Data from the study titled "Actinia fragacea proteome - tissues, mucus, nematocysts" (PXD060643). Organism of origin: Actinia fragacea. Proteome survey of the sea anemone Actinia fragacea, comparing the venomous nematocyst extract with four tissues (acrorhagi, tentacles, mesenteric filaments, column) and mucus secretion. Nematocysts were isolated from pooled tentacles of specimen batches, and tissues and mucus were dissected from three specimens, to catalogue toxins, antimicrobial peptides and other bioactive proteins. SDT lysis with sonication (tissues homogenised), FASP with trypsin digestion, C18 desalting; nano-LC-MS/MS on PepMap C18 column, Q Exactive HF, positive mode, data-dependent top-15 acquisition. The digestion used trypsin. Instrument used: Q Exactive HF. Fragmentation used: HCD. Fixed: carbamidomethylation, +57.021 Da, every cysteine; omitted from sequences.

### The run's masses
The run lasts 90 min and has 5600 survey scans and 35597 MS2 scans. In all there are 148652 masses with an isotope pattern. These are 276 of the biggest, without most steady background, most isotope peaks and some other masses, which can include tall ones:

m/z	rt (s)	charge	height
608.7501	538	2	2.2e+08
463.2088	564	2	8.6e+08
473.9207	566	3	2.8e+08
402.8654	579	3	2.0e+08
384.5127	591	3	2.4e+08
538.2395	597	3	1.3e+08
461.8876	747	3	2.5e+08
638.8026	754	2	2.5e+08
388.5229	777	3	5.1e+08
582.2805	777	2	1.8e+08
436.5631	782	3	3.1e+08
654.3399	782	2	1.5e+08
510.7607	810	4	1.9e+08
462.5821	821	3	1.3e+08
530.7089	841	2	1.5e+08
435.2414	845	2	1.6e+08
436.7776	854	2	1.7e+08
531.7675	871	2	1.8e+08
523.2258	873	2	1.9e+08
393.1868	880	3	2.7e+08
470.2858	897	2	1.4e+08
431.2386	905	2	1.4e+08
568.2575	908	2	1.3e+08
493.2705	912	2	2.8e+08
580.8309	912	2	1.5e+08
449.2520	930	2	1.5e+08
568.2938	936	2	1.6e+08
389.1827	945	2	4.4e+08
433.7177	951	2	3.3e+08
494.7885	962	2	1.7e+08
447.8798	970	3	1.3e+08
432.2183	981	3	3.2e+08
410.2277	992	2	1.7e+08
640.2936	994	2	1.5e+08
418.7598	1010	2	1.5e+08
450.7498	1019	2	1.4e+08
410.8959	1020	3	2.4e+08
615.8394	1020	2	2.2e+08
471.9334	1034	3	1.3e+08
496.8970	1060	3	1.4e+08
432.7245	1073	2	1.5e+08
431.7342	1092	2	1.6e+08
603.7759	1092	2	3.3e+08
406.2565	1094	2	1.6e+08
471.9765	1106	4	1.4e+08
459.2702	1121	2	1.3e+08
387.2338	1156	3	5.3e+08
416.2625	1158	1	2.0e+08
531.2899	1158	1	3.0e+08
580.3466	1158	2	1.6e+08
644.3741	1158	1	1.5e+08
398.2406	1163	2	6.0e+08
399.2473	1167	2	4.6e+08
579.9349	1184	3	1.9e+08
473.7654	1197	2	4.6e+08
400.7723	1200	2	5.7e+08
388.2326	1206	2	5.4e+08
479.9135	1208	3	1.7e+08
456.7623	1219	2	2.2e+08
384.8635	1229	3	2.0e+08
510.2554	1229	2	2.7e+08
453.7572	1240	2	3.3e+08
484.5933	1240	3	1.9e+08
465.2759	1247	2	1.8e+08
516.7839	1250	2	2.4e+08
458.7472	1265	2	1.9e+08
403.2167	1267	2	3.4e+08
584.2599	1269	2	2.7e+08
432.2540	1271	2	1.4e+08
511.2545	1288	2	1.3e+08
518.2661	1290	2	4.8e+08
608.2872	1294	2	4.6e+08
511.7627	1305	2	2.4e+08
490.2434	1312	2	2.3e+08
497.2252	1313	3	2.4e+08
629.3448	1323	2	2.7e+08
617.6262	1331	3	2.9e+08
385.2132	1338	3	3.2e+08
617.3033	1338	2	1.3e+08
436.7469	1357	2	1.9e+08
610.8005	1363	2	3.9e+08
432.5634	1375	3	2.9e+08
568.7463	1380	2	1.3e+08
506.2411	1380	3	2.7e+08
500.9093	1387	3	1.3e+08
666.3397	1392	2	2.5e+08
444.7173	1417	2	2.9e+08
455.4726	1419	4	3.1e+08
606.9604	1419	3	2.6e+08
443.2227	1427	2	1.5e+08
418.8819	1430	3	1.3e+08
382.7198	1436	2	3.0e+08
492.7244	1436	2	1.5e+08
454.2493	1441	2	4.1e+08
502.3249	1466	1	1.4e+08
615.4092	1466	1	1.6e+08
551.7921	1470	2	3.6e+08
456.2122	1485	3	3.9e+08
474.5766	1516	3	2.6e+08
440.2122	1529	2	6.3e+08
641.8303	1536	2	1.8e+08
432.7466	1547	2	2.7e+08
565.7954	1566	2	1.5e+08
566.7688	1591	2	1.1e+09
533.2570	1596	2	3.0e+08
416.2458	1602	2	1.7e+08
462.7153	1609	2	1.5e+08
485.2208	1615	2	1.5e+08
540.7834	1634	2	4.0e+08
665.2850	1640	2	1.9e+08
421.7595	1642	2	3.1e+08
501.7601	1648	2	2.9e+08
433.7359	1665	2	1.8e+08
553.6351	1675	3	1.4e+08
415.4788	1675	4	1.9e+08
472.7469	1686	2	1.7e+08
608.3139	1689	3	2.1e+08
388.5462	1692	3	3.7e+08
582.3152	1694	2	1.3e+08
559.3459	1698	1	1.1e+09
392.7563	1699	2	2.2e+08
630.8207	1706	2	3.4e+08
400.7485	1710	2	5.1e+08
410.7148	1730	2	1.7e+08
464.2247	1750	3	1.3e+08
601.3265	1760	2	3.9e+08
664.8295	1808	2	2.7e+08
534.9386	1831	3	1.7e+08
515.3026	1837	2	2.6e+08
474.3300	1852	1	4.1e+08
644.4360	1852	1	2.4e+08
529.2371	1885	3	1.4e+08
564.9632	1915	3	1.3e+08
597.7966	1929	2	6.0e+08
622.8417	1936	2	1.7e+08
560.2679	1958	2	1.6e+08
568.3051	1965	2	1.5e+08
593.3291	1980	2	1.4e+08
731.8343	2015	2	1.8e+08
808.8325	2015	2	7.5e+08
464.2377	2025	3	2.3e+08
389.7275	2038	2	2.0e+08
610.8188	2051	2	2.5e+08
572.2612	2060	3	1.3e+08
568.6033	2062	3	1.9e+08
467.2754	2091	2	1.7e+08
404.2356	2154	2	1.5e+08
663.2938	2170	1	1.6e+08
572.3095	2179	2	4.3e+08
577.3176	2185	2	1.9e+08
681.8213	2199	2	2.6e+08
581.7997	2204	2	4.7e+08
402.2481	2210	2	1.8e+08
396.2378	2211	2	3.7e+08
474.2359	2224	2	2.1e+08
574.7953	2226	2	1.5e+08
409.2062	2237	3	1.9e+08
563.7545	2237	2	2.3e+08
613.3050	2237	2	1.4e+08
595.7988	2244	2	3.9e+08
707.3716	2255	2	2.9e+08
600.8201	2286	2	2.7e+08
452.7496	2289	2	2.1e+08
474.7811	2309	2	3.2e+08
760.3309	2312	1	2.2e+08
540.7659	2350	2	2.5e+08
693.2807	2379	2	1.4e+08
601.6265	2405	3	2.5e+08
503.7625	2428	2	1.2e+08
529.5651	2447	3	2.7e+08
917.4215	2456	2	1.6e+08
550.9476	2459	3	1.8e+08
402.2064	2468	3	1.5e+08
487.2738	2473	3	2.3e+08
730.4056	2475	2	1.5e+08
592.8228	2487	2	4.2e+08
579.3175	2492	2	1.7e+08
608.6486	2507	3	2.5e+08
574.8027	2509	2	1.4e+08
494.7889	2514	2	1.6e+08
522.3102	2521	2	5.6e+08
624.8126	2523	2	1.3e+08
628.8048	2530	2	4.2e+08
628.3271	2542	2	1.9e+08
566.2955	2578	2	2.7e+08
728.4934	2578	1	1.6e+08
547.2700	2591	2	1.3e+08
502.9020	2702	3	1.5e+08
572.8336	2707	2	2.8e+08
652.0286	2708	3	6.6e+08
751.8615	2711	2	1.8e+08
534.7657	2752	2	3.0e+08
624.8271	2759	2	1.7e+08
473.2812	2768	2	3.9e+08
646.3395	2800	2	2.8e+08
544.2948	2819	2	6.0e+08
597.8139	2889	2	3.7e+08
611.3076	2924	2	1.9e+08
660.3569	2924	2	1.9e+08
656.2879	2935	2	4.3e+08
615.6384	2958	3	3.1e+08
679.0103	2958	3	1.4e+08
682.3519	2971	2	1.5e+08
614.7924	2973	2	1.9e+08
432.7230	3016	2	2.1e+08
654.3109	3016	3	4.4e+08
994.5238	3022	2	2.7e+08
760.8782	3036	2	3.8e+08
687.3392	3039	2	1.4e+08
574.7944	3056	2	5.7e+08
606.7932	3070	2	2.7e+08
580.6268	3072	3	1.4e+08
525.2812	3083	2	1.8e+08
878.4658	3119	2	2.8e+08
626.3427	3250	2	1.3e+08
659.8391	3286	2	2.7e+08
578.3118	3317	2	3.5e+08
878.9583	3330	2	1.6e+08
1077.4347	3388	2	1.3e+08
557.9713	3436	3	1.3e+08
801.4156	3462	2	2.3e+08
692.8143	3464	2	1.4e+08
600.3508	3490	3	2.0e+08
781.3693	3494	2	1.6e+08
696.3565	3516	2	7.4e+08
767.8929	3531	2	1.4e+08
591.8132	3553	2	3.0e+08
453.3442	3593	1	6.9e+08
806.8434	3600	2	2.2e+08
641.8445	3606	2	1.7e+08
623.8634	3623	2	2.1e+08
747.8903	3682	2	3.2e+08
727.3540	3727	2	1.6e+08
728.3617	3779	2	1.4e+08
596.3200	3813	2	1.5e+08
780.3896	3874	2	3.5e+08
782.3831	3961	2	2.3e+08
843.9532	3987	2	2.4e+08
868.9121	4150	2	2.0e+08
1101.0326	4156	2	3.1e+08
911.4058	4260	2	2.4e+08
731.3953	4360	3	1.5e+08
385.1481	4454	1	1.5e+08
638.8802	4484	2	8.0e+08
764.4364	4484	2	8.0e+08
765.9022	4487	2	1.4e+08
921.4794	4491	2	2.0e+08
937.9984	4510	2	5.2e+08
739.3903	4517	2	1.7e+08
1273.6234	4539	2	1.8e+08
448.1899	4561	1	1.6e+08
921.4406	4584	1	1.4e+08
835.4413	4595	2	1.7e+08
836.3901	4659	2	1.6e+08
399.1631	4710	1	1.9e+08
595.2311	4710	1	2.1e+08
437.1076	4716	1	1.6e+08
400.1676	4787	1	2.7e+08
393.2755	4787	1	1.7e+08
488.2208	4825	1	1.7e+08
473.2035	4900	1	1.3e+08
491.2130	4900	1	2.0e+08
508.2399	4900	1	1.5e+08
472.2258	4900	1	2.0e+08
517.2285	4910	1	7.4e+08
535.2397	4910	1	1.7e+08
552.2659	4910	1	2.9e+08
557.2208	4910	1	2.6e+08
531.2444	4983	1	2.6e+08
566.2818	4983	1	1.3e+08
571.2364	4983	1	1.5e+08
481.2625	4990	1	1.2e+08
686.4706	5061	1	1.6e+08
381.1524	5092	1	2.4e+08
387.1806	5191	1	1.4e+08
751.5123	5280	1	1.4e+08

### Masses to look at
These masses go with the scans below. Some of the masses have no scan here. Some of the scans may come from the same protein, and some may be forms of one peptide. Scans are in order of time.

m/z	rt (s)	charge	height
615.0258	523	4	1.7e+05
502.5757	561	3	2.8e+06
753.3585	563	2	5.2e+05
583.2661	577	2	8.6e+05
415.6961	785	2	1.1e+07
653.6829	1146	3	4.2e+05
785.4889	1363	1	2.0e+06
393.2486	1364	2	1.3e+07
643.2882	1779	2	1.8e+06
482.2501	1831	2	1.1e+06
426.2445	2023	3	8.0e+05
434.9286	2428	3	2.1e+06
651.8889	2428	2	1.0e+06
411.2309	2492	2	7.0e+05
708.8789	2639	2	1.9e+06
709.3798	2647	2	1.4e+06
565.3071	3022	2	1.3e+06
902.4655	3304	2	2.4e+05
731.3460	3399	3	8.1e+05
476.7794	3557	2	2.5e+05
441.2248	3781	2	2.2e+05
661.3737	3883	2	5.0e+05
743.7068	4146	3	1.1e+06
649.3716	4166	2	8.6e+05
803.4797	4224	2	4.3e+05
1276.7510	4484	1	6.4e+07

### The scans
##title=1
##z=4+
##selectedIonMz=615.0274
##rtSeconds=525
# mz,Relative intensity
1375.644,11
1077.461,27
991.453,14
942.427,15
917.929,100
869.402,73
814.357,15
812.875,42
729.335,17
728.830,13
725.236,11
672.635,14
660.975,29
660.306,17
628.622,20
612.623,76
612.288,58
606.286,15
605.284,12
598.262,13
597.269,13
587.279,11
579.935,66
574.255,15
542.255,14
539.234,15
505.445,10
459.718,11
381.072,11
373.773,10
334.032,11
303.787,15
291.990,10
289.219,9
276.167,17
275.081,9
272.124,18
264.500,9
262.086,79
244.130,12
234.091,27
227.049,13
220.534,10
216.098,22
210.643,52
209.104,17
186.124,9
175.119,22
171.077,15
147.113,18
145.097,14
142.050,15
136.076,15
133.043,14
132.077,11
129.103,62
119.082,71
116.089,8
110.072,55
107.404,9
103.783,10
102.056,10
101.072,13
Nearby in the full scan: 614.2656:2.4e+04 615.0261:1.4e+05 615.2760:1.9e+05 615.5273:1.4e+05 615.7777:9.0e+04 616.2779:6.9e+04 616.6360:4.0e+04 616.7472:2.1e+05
Likeliest peptide: no peptide assigned

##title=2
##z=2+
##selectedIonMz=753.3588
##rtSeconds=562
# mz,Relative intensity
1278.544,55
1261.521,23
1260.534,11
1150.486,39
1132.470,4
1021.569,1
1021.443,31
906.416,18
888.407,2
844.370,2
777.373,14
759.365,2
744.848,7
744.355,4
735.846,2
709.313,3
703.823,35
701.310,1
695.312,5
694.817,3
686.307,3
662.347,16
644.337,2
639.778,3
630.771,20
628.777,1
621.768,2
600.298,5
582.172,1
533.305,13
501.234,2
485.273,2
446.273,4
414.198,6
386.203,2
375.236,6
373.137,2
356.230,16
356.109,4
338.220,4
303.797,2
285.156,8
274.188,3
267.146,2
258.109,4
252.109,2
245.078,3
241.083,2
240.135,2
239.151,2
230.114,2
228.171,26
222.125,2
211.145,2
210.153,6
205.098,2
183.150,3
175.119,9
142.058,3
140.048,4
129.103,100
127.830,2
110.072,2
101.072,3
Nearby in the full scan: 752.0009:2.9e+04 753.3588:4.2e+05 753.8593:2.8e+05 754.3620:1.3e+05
Likeliest peptide: unassigned

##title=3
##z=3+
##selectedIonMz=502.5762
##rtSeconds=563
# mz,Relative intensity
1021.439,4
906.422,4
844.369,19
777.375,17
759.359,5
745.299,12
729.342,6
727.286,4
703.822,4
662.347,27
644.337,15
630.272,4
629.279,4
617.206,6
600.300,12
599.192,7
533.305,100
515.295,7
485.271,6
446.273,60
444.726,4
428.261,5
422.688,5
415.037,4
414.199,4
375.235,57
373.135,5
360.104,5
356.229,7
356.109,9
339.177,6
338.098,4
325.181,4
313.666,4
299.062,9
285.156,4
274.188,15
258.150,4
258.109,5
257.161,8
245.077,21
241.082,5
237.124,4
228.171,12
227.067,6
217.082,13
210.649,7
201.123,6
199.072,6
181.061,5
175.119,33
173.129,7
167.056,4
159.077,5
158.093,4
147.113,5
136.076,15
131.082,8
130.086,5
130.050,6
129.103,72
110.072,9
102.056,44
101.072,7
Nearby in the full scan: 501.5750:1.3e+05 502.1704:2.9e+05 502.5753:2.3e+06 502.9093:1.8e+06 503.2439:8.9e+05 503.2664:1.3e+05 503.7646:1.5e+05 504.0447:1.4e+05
Likeliest peptide: no confident match

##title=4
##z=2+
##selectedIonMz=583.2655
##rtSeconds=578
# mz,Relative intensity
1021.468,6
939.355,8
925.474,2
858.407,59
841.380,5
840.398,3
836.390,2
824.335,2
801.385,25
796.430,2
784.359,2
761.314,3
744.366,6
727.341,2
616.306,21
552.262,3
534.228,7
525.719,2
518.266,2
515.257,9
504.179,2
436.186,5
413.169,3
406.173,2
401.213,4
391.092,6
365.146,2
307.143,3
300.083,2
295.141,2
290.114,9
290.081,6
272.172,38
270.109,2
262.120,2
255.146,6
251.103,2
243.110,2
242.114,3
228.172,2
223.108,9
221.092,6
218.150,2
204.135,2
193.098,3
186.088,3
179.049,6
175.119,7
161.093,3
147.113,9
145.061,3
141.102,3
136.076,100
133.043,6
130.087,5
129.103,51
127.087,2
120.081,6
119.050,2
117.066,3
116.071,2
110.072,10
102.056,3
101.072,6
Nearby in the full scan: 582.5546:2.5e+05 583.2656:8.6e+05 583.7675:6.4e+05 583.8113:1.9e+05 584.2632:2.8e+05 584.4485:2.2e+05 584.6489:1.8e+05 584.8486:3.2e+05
Likeliest peptide: not identified

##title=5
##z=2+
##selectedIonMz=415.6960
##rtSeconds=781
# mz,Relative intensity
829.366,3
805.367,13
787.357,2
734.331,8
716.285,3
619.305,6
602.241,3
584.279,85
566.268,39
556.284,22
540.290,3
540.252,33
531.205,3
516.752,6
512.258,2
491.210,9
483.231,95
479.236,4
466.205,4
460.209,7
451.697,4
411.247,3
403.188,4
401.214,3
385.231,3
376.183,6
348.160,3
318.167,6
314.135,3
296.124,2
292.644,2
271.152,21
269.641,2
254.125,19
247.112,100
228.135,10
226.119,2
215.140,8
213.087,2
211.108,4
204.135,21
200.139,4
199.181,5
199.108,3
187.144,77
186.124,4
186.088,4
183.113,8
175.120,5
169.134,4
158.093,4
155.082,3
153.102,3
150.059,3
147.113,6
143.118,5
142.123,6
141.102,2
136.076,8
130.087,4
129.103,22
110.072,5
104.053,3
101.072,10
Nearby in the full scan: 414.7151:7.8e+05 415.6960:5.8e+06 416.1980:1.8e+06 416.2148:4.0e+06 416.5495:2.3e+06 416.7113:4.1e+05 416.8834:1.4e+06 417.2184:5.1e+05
Likeliest peptide: none found

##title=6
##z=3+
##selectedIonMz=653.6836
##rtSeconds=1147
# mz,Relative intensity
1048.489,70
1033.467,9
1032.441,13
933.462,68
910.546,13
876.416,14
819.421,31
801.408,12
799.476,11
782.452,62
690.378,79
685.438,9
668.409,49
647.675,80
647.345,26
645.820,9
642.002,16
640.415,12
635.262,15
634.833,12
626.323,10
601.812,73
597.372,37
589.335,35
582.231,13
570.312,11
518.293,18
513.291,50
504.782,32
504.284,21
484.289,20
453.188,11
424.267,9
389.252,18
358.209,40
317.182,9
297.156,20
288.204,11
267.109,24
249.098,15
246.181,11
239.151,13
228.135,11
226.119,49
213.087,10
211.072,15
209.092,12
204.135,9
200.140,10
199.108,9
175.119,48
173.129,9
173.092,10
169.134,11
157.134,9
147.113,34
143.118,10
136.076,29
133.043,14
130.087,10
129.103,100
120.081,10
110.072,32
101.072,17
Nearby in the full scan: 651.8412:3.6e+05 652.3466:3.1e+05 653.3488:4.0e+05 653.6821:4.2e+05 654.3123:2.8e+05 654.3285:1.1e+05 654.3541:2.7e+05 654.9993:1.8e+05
Likeliest peptide: VREVLANKDNETAETIR with an M+1 precursor - 0.99
Source protein: Stress-70 protein, mitochondrial-like (LOC116296580, A0A6P8HYV7, Actinia tenebrosa)
Fragment assignments: 175.119 -> y1; 288.204 -> y2; 389.252 -> y3; 518.293 -> y4; 589.335 -> y5; 690.378 -> y6; 819.421 -> y7; 933.462 -> y8; 1048.489 -> y9; 645.820 -> y11^2; 484.289 -> b4; 597.372 -> b5; 668.409 -> b6; 782.452 -> b7; 910.546 -> b8; 513.291 -> b9^2; 570.312 -> b10^2; 634.833 -> b11^2; 801.408 -> y7-H2O; 239.151 -> b2-NH3; 120.081 -> b2-NH3^2; 504.284 -> b9-H2O^2; 504.782 -> b9-NH3^2; 626.323 -> b11-NH3^2; 640.415 -> a6; 647.345 -> p-H2O^3; 647.675 -> p-NH3^3; 173.092 -> internal-TA

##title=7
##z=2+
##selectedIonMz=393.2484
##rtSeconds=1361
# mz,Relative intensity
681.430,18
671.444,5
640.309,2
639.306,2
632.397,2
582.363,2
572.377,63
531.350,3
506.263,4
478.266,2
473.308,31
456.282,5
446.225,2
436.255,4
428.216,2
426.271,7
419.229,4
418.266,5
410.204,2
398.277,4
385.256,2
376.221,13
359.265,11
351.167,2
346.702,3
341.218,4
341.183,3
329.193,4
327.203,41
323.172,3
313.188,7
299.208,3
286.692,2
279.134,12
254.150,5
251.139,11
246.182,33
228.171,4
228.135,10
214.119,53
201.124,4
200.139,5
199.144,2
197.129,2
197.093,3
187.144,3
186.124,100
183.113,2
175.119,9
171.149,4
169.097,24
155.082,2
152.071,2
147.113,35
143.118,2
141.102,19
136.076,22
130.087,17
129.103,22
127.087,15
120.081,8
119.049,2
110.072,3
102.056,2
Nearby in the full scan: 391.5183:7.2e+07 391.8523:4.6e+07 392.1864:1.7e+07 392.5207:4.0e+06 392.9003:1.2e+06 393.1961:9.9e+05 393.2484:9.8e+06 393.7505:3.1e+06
Likeliest peptide: NVVLGGVK - 0.99
Source protein: E1 ubiquitin-activating enzyme (LOC116294644, A0A6P8HP33, Actinia tenebrosa)
Fragment assignments: 147.113 -> y1; 246.182 -> y2; 473.308 -> y5; 572.377 -> y6; 286.692 -> y6^2; 671.444 -> y7; 214.119 -> b2; 313.188 -> b3; 426.271 -> b4; 129.103 -> y1-H2O; 130.087 -> y1-NH3; 228.171 -> y2-H2O; 456.282 -> y5-NH3; 197.093 -> b2-NH3; 186.124 -> a2; 398.277 -> a4; 171.149 -> internal-VV-CO; 199.144 -> internal-VV; 228.135 -> internal-LGG; 327.203 -> internal-VLGG

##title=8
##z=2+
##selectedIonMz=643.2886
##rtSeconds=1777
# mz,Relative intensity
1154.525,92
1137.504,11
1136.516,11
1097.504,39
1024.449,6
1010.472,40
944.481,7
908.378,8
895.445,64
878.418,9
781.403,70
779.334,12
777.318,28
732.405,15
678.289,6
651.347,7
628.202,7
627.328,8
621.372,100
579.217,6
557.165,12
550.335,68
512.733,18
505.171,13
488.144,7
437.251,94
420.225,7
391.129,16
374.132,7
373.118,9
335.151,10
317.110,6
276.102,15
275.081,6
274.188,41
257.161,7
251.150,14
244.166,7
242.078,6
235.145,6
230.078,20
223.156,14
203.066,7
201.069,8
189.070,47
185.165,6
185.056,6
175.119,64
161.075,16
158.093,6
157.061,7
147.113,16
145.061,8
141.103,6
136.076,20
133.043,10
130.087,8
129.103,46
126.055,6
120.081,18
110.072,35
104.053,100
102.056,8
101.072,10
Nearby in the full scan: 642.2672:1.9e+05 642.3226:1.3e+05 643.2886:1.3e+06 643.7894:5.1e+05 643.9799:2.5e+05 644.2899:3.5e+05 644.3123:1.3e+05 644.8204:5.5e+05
Likeliest peptide: MGSDNCALYVR - 0.99
Source protein: Uncharacterized protein LOC116290231 (LOC116290231, A0A6P8HK77, Actinia tenebrosa)
Fragment assignments: 175.119 -> y1; 274.188 -> y2; 437.251 -> y3; 550.335 -> y4; 621.372 -> y5; 781.403 -> y6; 895.445 -> y7; 1010.472 -> y8; 1097.504 -> y9; 1154.525 -> y10; 189.070 -> b2; 276.102 -> b3; 391.129 -> b4; 505.171 -> b5; 158.093 -> y1-NH3; 257.161 -> y2-NH3; 420.225 -> y3-NH3; 878.418 -> y7-NH3; 1136.516 -> y10-H2O; 1137.504 -> y10-NH3; 373.118 -> b4-H2O; 488.144 -> b5-NH3; 161.075 -> a2; 145.061 -> internal-GS; 185.056 -> internal-SD-H2O; 203.066 -> internal-SD; 230.078 -> internal-DN; 275.081 -> internal-NC; 317.110 -> internal-SDN; 374.132 -> internal-GSDN; 104.053 -> imm. M; 133.043 -> imm. C(cam); 136.076 -> imm. Y

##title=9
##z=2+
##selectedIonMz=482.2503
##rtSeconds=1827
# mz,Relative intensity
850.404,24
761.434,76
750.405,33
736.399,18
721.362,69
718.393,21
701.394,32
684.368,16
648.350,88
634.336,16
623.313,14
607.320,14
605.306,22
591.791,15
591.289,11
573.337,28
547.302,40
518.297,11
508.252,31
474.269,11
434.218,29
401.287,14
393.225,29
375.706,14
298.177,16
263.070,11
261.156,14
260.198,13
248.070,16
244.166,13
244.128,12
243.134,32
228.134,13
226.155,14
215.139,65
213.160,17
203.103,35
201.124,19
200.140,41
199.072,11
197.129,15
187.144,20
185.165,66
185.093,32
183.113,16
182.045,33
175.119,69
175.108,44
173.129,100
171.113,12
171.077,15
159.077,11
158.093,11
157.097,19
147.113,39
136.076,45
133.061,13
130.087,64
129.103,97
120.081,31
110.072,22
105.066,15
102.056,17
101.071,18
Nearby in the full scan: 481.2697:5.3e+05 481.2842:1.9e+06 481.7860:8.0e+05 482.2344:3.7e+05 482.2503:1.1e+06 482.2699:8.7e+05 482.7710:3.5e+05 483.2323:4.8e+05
Likeliest peptide: LENVDAFR - 0.95
Source protein: Glutamine amidotransferase-like class 1 domain-containing protein 1 (LOC116295853, A0A6P8I4F6, Actinia tenebrosa)
Fragment assignments: 175.119 -> y1; 393.225 -> y3; 508.252 -> y4; 607.320 -> y5; 721.362 -> y6; 850.404 -> y7; 243.134 -> b2; 158.093 -> y1-NH3; 215.139 -> a2; 102.056 -> imm. E; 120.081 -> imm. F

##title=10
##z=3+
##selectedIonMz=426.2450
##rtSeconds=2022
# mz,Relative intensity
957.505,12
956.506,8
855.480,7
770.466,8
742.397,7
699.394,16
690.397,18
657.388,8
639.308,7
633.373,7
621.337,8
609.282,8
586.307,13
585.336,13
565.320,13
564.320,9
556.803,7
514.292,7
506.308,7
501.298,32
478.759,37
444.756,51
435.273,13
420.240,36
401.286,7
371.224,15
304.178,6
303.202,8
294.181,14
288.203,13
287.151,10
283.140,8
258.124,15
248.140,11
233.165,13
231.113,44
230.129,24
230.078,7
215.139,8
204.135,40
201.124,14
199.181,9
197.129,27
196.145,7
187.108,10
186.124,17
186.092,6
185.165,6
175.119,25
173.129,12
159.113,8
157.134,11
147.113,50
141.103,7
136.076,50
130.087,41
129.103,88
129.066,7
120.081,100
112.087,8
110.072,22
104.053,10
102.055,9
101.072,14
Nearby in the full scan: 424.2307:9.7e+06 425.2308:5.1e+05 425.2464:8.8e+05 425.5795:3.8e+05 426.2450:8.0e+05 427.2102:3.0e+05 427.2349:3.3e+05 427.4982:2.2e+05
Likeliest peptide: QFLFRPANVGK - 0.99
Source protein: E1 ubiquitin-activating enzyme (LOC116294644, A0A6P8HP33, Actinia tenebrosa)
Fragment assignments: 147.113 -> y1; 204.135 -> y2; 303.202 -> y3; 585.336 -> y6; 371.224 -> y7^2; 444.756 -> y8^2; 501.298 -> y9^2; 129.103 -> y1-H2O; 130.087 -> y1-NH3; 186.124 -> y2-H2O; 187.108 -> y2-NH3; 258.124 -> b2-H2O; 956.506 -> b8-H2O; 478.759 -> b8-H2O^2; 556.803 -> b10-H2O^2; 101.072 -> a1; 248.140 -> a2; 420.240 -> p-H2O^3; 283.140 -> internal-PAN; 304.178 -> internal-FR; 112.087 -> imm. R-NH3; 120.081 -> imm. F

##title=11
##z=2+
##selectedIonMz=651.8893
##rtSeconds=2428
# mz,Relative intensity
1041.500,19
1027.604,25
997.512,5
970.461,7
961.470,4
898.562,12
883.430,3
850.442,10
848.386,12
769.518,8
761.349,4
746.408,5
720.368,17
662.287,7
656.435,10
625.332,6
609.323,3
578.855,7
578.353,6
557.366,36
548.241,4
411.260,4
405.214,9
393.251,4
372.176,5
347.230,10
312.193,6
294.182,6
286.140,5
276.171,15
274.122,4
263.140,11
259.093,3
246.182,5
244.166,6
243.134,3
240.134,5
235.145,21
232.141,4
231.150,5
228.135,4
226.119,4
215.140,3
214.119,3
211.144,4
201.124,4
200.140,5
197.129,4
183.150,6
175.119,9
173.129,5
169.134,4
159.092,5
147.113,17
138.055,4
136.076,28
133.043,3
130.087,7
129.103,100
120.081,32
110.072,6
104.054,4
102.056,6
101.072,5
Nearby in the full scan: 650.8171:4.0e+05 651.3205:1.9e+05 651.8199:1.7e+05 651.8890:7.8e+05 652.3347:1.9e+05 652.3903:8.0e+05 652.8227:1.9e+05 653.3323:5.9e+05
Likeliest peptide: FKEEIVPITVK - 0.99
Source protein: 3-ketoacyl-CoA thiolase, mitochondrial-like (LOC116307168, A0A6P8J7X2, Actinia tenebrosa)
Fragment assignments: 147.113 -> y1; 246.182 -> y2; 347.230 -> y3; 557.366 -> y5; 656.435 -> y6; 769.518 -> y7; 898.562 -> y8; 1027.604 -> y9; 578.353 -> y10^2; 276.171 -> b2; 405.214 -> b3; 746.408 -> b6; 129.103 -> y1-H2O; 130.087 -> y1-NH3; 294.182 -> internal-PIT-H2O; 312.193 -> internal-PIT; 372.176 -> internal-EEI; 411.260 -> internal-VPIT; 102.056 -> imm. E; 120.081 -> imm. F; 578.855 -> y10^2 13C

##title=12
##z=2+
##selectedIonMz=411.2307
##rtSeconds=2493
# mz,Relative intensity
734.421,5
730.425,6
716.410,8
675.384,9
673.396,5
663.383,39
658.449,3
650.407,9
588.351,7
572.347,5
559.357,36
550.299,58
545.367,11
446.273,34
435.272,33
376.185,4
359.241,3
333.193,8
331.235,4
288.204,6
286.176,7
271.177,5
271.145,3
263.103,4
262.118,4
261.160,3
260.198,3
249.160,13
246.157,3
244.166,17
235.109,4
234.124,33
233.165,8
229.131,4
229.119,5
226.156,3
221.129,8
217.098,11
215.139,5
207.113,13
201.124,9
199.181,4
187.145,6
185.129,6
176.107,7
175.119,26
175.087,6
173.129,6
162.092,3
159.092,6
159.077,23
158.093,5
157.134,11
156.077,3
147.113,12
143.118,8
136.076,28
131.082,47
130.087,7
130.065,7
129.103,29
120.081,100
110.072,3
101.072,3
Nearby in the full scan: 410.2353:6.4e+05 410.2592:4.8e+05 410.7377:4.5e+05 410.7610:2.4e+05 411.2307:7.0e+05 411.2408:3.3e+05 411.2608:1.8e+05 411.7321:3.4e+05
Likeliest peptide: SAIDFIR - 0.99
Source protein: Cholesterol 24-hydroxylase (LOC116291041, A0A6P8HMZ7, Actinia tenebrosa)
Fragment assignments: 175.119 -> y1; 288.204 -> y2; 435.272 -> y3; 550.299 -> y4; 663.383 -> y5; 734.421 -> y6; 159.077 -> b2; 158.093 -> y1-NH3; 271.177 -> y2-NH3; 716.410 -> y6-H2O; 131.082 -> a2; 244.166 -> a3; 157.134 -> internal-AI-CO; 185.129 -> internal-AI; 201.124 -> internal-ID-CO; 229.119 -> internal-ID; 233.165 -> internal-FI-CO; 235.109 -> internal-DF-CO; 261.160 -> internal-FI; 263.103 -> internal-DF; 376.185 -> internal-IDF; 120.081 -> imm. F

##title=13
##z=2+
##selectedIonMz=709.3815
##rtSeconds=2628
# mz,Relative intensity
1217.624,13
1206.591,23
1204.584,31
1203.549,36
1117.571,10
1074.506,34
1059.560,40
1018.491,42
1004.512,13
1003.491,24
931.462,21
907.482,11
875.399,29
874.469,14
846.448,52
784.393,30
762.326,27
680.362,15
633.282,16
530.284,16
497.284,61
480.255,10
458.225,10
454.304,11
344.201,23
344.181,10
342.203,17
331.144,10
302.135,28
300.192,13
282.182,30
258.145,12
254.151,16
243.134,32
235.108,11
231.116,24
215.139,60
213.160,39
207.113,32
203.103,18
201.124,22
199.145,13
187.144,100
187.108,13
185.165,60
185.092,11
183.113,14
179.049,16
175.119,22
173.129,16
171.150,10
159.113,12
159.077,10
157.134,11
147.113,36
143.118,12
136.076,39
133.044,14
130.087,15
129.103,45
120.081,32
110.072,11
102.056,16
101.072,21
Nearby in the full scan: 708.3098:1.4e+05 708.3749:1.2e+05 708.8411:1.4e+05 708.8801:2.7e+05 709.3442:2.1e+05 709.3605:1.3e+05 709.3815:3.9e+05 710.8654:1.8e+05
Likeliest peptide: VLSVSFGTEPPQR with an M+1 precursor - 0.99
Source protein: Uncharacterized protein LOC116295207 (LOC116295207, A0A6P8HR31, Actinia tenebrosa)
Fragment assignments: 175.119 -> y1; 497.284 -> y4; 784.393 -> y7; 931.462 -> y8; 1018.491 -> y9; 1117.571 -> y10; 1204.584 -> y11; 213.160 -> b2; 300.192 -> b3; 480.255 -> y4-NH3; 282.182 -> b3-H2O; 185.165 -> a2; 101.072 -> imm. Q; 102.056 -> imm. E; 120.081 -> imm. F

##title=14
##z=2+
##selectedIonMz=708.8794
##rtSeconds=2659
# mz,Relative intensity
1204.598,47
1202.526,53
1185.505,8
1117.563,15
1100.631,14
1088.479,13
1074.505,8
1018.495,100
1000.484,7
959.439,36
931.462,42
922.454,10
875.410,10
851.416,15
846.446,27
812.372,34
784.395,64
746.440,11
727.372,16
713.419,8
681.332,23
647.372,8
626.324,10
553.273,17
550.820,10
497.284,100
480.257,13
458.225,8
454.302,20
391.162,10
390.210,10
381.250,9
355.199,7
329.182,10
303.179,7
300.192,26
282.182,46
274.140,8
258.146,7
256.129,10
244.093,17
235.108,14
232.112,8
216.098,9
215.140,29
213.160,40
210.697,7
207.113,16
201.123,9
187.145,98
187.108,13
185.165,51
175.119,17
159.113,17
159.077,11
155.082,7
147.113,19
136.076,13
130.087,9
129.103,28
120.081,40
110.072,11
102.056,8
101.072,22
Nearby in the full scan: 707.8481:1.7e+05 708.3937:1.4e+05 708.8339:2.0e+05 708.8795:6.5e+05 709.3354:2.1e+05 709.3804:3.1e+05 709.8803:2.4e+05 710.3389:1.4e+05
Likeliest peptide: VLSVSFGTEPPQR - 0.99
Source protein: Uncharacterized protein LOC116295207 (LOC116295207, A0A6P8HR31, Actinia tenebrosa)
Fragment assignments: 175.119 -> y1; 303.179 -> y2; 497.284 -> y4; 626.324 -> y5; 727.372 -> y6; 784.395 -> y7; 931.462 -> y8; 1018.495 -> y9; 1117.563 -> y10; 1204.598 -> y11; 213.160 -> b2; 300.192 -> b3; 480.257 -> y4-NH3; 1000.484 -> y9-H2O; 282.182 -> b3-H2O; 381.250 -> b4-H2O; 185.165 -> a2; 159.077 -> internal-GT; 159.113 -> internal-SV-CO; 187.108 -> internal-SV; 201.123 -> internal-LS; 207.113 -> internal-SF-CO; 235.108 -> internal-SF; 256.129 -> internal-SVS-H2O; 274.140 -> internal-SVS; 101.072 -> imm. Q; 102.056 -> imm. E; 120.081 -> imm. F

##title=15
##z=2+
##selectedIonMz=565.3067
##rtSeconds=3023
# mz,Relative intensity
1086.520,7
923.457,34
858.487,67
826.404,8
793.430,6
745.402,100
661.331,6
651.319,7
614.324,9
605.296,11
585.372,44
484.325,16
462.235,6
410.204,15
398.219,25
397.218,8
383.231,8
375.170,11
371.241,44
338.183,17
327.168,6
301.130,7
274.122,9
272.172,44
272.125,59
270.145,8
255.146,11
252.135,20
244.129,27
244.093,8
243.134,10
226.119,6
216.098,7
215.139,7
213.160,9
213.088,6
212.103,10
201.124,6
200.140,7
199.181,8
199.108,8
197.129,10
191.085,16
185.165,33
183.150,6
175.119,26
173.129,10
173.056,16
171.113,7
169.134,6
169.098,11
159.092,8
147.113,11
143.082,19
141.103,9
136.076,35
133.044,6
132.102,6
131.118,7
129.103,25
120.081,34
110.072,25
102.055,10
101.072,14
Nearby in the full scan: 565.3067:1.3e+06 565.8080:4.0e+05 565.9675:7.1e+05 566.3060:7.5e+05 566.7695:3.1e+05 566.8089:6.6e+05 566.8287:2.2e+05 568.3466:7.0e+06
Likeliest peptide: DGVICTLVPR - 0.99
Source protein: Cholesterol 24-hydroxylase (LOC116291041, A0A6P8HMZ7, Actinia tenebrosa)
Fragment assignments: 175.119 -> y1; 272.172 -> y2; 371.241 -> y3; 484.325 -> y4; 585.372 -> y5; 745.402 -> y6; 858.487 -> y7; 173.056 -> b2; 272.125 -> b3; 255.146 -> y2-NH3; 244.129 -> a3; 169.134 -> internal-VP-CO; 185.165 -> internal-VI-CO; 197.129 -> internal-VP; 213.160 -> internal-VI; 215.139 -> internal-TL; 274.122 -> internal-IC; 375.170 -> internal-ICT; 133.044 -> imm. C(cam)

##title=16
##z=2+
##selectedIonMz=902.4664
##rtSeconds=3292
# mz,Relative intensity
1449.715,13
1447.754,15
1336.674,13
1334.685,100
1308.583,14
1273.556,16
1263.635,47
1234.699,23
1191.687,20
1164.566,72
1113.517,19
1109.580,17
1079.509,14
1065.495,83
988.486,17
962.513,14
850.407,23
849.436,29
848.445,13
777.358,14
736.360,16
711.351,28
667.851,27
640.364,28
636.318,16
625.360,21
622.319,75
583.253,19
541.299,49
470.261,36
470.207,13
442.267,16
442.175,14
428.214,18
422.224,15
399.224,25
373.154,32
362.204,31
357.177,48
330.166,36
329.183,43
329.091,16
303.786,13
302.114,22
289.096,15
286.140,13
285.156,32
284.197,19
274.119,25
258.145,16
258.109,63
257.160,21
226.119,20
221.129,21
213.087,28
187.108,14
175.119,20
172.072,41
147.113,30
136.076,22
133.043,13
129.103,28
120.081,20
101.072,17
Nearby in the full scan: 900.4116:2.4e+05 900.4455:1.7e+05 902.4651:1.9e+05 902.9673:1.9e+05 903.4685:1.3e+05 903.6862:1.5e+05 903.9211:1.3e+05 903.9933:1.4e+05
Likeliest peptide: AADVLAVVSQNNPYSQK - 0.99
Source protein: Hsp70-binding protein 1 (LOC116298722, A0A6P8I730, Actinia tenebrosa)
Fragment assignments: 147.113 -> y1; 362.204 -> y3; 622.319 -> y5; 736.360 -> y6; 850.407 -> y7; 1065.495 -> y9; 1164.566 -> y10; 1263.635 -> y11; 1447.754 -> y13; 258.109 -> b3; 357.177 -> b4; 470.261 -> b5; 541.299 -> b6; 640.364 -> b7; 129.103 -> y1-H2O; 257.160 -> y2-H2O; 258.145 -> y2-NH3; 329.183 -> a4; 442.267 -> a5; 187.108 -> internal-VS; 284.197 -> internal-VLA; 286.140 -> internal-ADV; 399.224 -> internal-ADVL; 101.072 -> imm. Q; 136.076 -> imm. Y

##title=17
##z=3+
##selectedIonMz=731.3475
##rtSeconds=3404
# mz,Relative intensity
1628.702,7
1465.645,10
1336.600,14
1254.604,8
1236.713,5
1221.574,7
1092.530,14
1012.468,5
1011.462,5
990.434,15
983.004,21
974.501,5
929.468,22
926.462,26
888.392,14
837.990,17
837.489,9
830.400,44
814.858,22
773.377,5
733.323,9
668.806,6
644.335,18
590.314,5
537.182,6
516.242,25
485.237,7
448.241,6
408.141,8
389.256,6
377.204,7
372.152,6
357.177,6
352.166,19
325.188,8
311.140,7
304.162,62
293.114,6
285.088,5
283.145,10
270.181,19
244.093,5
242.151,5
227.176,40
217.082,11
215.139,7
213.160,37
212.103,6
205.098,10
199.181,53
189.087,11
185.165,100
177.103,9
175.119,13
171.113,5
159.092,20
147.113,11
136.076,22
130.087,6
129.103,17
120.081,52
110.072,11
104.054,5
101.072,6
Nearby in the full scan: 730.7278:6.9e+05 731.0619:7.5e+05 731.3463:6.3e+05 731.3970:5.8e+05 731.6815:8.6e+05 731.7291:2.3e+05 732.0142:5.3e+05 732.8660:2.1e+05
Likeliest peptide: LVGFFYEDEYVGEKPDER - 0.99
Source protein: Radial spoke head 1 homolog (LOC116306947, A0A6P8J4M7, Actinia tenebrosa)
Fragment assignments: 175.119 -> y1; 304.162 -> y2; 516.242 -> y4; 644.335 -> y5; 773.377 -> y6; 830.400 -> y7; 929.468 -> y8; 1092.530 -> y9; 1221.574 -> y10; 1336.600 -> y11; 668.806 -> y11^2; 1465.645 -> y12; 733.323 -> y12^2; 1628.702 -> y13; 814.858 -> y13^2; 888.392 -> y14^2; 990.434 -> y16^2; 213.160 -> b2; 270.181 -> b3; 185.165 -> a2; 177.103 -> internal-GF-CO; 205.098 -> internal-GF; 283.145 -> internal-FY-CO; 293.114 -> internal-YE; 311.140 -> internal-FY; 352.166 -> internal-GFF; 408.141 -> internal-YED; 537.182 -> internal-YEDE; 120.081 -> imm. F; 136.076 -> imm. Y

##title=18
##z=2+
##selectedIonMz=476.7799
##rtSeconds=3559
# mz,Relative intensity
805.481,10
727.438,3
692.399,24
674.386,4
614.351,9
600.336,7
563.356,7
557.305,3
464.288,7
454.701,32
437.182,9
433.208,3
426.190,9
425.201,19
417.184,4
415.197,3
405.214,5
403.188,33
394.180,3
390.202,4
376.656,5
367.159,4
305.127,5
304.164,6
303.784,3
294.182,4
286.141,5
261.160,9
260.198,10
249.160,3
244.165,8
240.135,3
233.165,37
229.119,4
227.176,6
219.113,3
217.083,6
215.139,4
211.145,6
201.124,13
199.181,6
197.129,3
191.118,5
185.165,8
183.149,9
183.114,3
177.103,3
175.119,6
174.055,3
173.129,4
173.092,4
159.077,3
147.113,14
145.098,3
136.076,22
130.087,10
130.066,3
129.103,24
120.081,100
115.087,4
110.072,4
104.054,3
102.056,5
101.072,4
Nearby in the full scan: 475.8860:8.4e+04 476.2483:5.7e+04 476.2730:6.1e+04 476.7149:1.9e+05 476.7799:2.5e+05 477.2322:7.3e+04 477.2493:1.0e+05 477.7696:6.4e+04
Likeliest peptide: FLEVGFLK - 0.99
Source protein: Uncharacterized protein LOC116308465 (LOC116308465, A0A6P8J503, Actinia tenebrosa)
Fragment assignments: 147.113 -> y1; 260.198 -> y2; 464.288 -> y4; 563.356 -> y5; 692.399 -> y6; 805.481 -> y7; 261.160 -> b2; 390.202 -> b3; 129.103 -> y1-H2O; 130.087 -> y1-NH3; 674.386 -> y6-H2O; 233.165 -> a2; 201.124 -> internal-EV-CO; 229.119 -> internal-EV; 286.141 -> internal-EVG; 304.164 -> internal-VGF; 433.208 -> internal-EVGF; 102.056 -> imm. E; 120.081 -> imm. F

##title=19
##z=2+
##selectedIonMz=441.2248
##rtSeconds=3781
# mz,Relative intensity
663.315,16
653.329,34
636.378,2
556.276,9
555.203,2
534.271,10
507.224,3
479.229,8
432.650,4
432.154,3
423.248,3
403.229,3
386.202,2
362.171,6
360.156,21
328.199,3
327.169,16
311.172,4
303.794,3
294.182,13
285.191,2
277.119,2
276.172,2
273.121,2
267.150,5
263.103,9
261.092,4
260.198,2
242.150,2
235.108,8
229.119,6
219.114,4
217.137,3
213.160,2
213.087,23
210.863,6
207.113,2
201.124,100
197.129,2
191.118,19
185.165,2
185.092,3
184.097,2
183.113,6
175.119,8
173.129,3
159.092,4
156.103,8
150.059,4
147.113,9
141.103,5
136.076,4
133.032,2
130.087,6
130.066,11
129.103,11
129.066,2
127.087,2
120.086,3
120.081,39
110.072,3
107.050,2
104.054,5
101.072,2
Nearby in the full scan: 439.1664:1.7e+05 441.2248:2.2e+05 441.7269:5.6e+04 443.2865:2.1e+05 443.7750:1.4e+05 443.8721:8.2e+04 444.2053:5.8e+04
Likeliest peptide: no peptide assigned

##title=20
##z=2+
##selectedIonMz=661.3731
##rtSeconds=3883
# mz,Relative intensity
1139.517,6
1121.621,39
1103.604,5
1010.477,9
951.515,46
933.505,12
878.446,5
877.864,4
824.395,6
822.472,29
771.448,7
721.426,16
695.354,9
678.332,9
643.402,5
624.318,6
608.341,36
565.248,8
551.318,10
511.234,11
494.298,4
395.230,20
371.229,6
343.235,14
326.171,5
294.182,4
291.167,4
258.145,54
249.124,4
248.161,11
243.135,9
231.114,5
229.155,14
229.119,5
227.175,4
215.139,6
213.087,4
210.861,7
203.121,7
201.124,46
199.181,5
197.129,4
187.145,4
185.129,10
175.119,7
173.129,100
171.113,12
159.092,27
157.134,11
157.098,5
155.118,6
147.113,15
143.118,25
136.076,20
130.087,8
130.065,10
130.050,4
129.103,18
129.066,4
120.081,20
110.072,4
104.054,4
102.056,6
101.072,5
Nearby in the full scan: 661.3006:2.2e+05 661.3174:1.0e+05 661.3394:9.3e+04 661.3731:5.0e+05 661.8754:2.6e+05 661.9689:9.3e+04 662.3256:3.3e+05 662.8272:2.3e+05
Likeliest peptide: SLGIETLGGVFTK - 0.99
Source protein: Stress-70 protein, mitochondrial-like (LOC116296580, A0A6P8HYV7, Actinia tenebrosa)
Fragment assignments: 147.113 -> y1; 248.161 -> y2; 395.230 -> y3; 494.298 -> y4; 551.318 -> y5; 608.341 -> y6; 721.426 -> y7; 822.472 -> y8; 951.515 -> y9; 1121.621 -> y11; 201.124 -> b2; 258.145 -> b3; 371.229 -> b4; 129.103 -> y1-H2O; 130.087 -> y1-NH3; 933.505 -> y9-H2O; 1103.604 -> y11-H2O; 173.129 -> a2; 343.235 -> a4; 143.118 -> internal-LG-CO; 157.098 -> internal-GV; 171.113 -> internal-LG; 187.145 -> internal-TL-CO; 197.129 -> internal-TL-H2O; 215.139 -> internal-TL; 231.114 -> internal-FT-H2O; 243.135 -> internal-IE; 249.124 -> internal-FT; 102.056 -> imm. E; 120.081 -> imm. F

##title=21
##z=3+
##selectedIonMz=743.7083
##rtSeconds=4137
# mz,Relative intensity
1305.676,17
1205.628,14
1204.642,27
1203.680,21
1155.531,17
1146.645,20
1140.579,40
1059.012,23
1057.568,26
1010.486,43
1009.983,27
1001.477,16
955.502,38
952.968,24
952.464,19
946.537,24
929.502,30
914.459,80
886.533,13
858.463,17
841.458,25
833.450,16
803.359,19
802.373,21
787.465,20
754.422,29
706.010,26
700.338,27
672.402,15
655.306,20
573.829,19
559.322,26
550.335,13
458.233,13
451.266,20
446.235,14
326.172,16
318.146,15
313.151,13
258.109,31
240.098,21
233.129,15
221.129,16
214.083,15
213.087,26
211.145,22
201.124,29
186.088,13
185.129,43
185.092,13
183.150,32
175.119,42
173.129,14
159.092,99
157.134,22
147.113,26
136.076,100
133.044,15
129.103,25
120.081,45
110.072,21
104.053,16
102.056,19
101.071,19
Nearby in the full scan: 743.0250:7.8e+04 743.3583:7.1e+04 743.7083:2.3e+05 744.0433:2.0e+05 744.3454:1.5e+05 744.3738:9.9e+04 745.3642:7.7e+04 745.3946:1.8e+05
Likeliest peptide: LPDGSSVMHTFQADALLEAAR - 0.99
Source protein: UBX domain-containing protein 4 (LOC116305074, A0A6P8IUZ8, Actinia tenebrosa)
Fragment assignments: 175.119 -> y1; 446.235 -> y4; 559.322 -> y5; 672.402 -> y6; 858.463 -> y8; 929.502 -> y9; 1057.568 -> y10; 1204.642 -> y11; 1305.676 -> y12; 952.464 -> y18^2; 1009.983 -> y19^2; 706.010 -> y20^3; 211.145 -> b2; 326.172 -> b3; 1001.477 -> y19-NH3^2; 183.150 -> a2; 258.109 -> internal-ADA; 318.146 -> internal-SVM; 101.071 -> imm. Q; 102.056 -> imm. E; 104.053 -> imm. M; 110.072 -> imm. H; 120.081 -> imm. F; 952.968 -> y18^2 13C; 1010.486 -> y19^2 13C

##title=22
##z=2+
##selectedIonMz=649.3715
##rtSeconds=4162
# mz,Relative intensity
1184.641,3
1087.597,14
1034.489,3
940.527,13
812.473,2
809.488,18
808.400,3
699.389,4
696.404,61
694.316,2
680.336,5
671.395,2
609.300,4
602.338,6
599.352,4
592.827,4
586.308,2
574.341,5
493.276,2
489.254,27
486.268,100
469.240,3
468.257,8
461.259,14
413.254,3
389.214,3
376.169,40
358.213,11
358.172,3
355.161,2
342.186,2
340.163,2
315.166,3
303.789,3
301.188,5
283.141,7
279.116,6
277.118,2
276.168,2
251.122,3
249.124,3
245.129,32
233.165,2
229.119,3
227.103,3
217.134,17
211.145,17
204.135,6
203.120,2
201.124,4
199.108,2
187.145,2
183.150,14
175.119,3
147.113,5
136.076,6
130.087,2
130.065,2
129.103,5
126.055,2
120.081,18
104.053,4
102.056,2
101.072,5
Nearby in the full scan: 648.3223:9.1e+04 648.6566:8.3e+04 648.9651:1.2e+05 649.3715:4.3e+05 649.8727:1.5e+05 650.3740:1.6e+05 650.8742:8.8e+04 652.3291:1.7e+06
Likeliest peptide: IPFMLPIPGQGK - 0.99
Source protein: Gamma-glutamylcyclotransferase family protein (LOC116291776, A0A6P8HQ87, Actinia tenebrosa)
Fragment assignments: 147.113 -> y1; 204.135 -> y2; 389.214 -> y4; 486.268 -> y5; 599.352 -> y6; 696.404 -> y7; 809.488 -> y8; 940.527 -> y9; 1087.597 -> y10; 1184.641 -> y11; 592.827 -> y11^2; 211.145 -> b2; 358.213 -> b3; 489.254 -> b4; 602.338 -> b5; 699.389 -> b6; 812.473 -> b7; 129.103 -> y1-H2O; 130.087 -> y1-NH3; 315.166 -> y3-NH3; 469.240 -> y5-NH3; 183.150 -> a2; 461.259 -> a4; 574.341 -> a5; 671.395 -> a6; 217.134 -> internal-PF-CO; 245.129 -> internal-PF; 251.122 -> internal-FM-CO; 279.116 -> internal-FM; 283.141 -> internal-PGQ; 340.163 -> internal-PGQG; 342.186 -> internal-MLP; 376.169 -> internal-PFM; 493.276 -> internal-PIPGQ; 586.308 -> internal-PFMLP; 101.072 -> imm. Q; 104.053 -> imm. M; 120.081 -> imm. F

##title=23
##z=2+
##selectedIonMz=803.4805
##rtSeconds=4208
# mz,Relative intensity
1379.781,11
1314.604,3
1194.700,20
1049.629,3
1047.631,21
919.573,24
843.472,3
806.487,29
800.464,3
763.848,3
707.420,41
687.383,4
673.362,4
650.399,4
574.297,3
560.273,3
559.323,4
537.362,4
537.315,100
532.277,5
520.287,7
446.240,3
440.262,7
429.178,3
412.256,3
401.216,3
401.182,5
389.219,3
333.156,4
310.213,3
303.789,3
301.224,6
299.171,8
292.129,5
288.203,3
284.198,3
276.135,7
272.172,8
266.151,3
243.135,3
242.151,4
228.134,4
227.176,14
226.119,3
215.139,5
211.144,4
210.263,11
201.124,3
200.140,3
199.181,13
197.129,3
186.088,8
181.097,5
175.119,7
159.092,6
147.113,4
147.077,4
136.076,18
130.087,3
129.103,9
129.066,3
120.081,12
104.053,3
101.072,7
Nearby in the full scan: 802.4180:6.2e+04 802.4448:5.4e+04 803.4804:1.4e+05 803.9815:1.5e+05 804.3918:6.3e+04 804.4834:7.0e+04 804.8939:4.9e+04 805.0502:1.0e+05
Likeliest peptide: LLGQFQLVGIPPAPR - 0.99
Source protein: Stress-70 protein, mitochondrial-like (LOC116296580, A0A6P8HYV7, Actinia tenebrosa)
Fragment assignments: 175.119 -> y1; 272.172 -> y2; 440.262 -> y4; 537.315 -> y5; 650.399 -> y6; 707.420 -> y7; 806.487 -> y8; 919.573 -> y9; 1047.631 -> y10; 1194.700 -> y11; 1379.781 -> y13; 227.176 -> b2; 284.198 -> b3; 412.256 -> b4; 559.323 -> b5; 687.383 -> b6; 800.464 -> b7; 520.287 -> y5-NH3; 199.181 -> a2; 186.088 -> internal-GQ; 211.144 -> internal-IP; 242.151 -> internal-QL; 266.151 -> internal-PPA; 276.135 -> internal-QF; 299.171 -> internal-LGQ; 333.156 -> internal-GQF; 389.219 -> internal-FQL; 446.240 -> internal-LGQF; 101.072 -> imm. Q; 120.081 -> imm. F

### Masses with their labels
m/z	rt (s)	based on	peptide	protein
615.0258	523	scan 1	unassigned	-
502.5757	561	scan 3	unassigned	-
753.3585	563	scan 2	unassigned	-
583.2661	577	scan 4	unassigned	-
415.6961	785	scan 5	unassigned	-
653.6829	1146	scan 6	VREVLANKDNETAETIR with an M+1 precursor	Stress-70 protein, mitochondrial-like (A0A6P8HYV7)
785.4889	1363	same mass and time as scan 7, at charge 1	NVVLGGVK	E1 ubiquitin-activating enzyme (A0A6P8HP33)
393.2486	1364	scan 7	NVVLGGVK	E1 ubiquitin-activating enzyme (A0A6P8HP33)
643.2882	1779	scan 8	MGSDNCALYVR	Uncharacterized protein LOC116290231 (A0A6P8HK77)
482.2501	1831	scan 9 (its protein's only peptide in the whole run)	LENVDAFR	Glutamine amidotransferase-like class 1 domain-containing protein 1 (A0A6P8I4F6) (rests on one peptide)
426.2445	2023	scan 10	QFLFRPANVGK	E1 ubiquitin-activating enzyme (A0A6P8HP33)
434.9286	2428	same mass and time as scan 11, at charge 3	FKEEIVPITVK	3-ketoacyl-CoA thiolase, mitochondrial-like (A0A6P8J7X2)
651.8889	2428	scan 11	FKEEIVPITVK	3-ketoacyl-CoA thiolase, mitochondrial-like (A0A6P8J7X2)
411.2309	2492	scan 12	SAIDFIR	Cholesterol 24-hydroxylase (A0A6P8HMZ7)
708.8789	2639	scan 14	VLSVSFGTEPPQR	Uncharacterized protein LOC116295207 (A0A6P8HR31)
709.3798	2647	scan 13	VLSVSFGTEPPQR with an M+1 precursor	Uncharacterized protein LOC116295207 (A0A6P8HR31)
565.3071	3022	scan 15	DGVICTLVPR	Cholesterol 24-hydroxylase (A0A6P8HMZ7)
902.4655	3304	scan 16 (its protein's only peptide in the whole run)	AADVLAVVSQNNPYSQK	Hsp70-binding protein 1 (A0A6P8I730) (rests on one peptide)
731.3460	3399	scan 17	LVGFFYEDEYVGEKPDER	Radial spoke head 1 homolog (A0A6P8J4M7)
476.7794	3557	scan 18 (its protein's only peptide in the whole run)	FLEVGFLK	Uncharacterized protein LOC116308465 (A0A6P8J503) (rests on one peptide)
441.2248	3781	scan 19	unassigned	-
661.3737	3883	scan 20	SLGIETLGGVFTK	Stress-70 protein, mitochondrial-like (A0A6P8HYV7)
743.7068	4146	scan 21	LPDGSSVMHTFQADALLEAAR	UBX domain-containing protein 4 (A0A6P8IUZ8)
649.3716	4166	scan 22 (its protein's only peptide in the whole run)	IPFMLPIPGQGK	Gamma-glutamylcyclotransferase family protein (A0A6P8HQ87) (rests on one peptide)
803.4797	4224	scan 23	LLGQFQLVGIPPAPR	Stress-70 protein, mitochondrial-like (A0A6P8HYV7)
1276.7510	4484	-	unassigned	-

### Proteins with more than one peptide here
- Scans 6, 20 and 23: 3 peptides of Stress-70 protein, mitochondrial-like (LOC116296580, A0A6P8HYV7, Actinia tenebrosa). These scans cover residues 384-396, 439-453 and 558-574 of its 626 residues.
- Scans 7 and 10: 2 peptides of E1 ubiquitin-activating enzyme (LOC116294644, A0A6P8HP33, Actinia tenebrosa). These scans cover residues 96-103 and 519-529 of its 1063 residues.
- Scans 12 and 15: 2 peptides of Cholesterol 24-hydroxylase (LOC116291041, A0A6P8HMZ7, Actinia tenebrosa). These scans cover residues 247-253 and 486-495 of its 498 residues.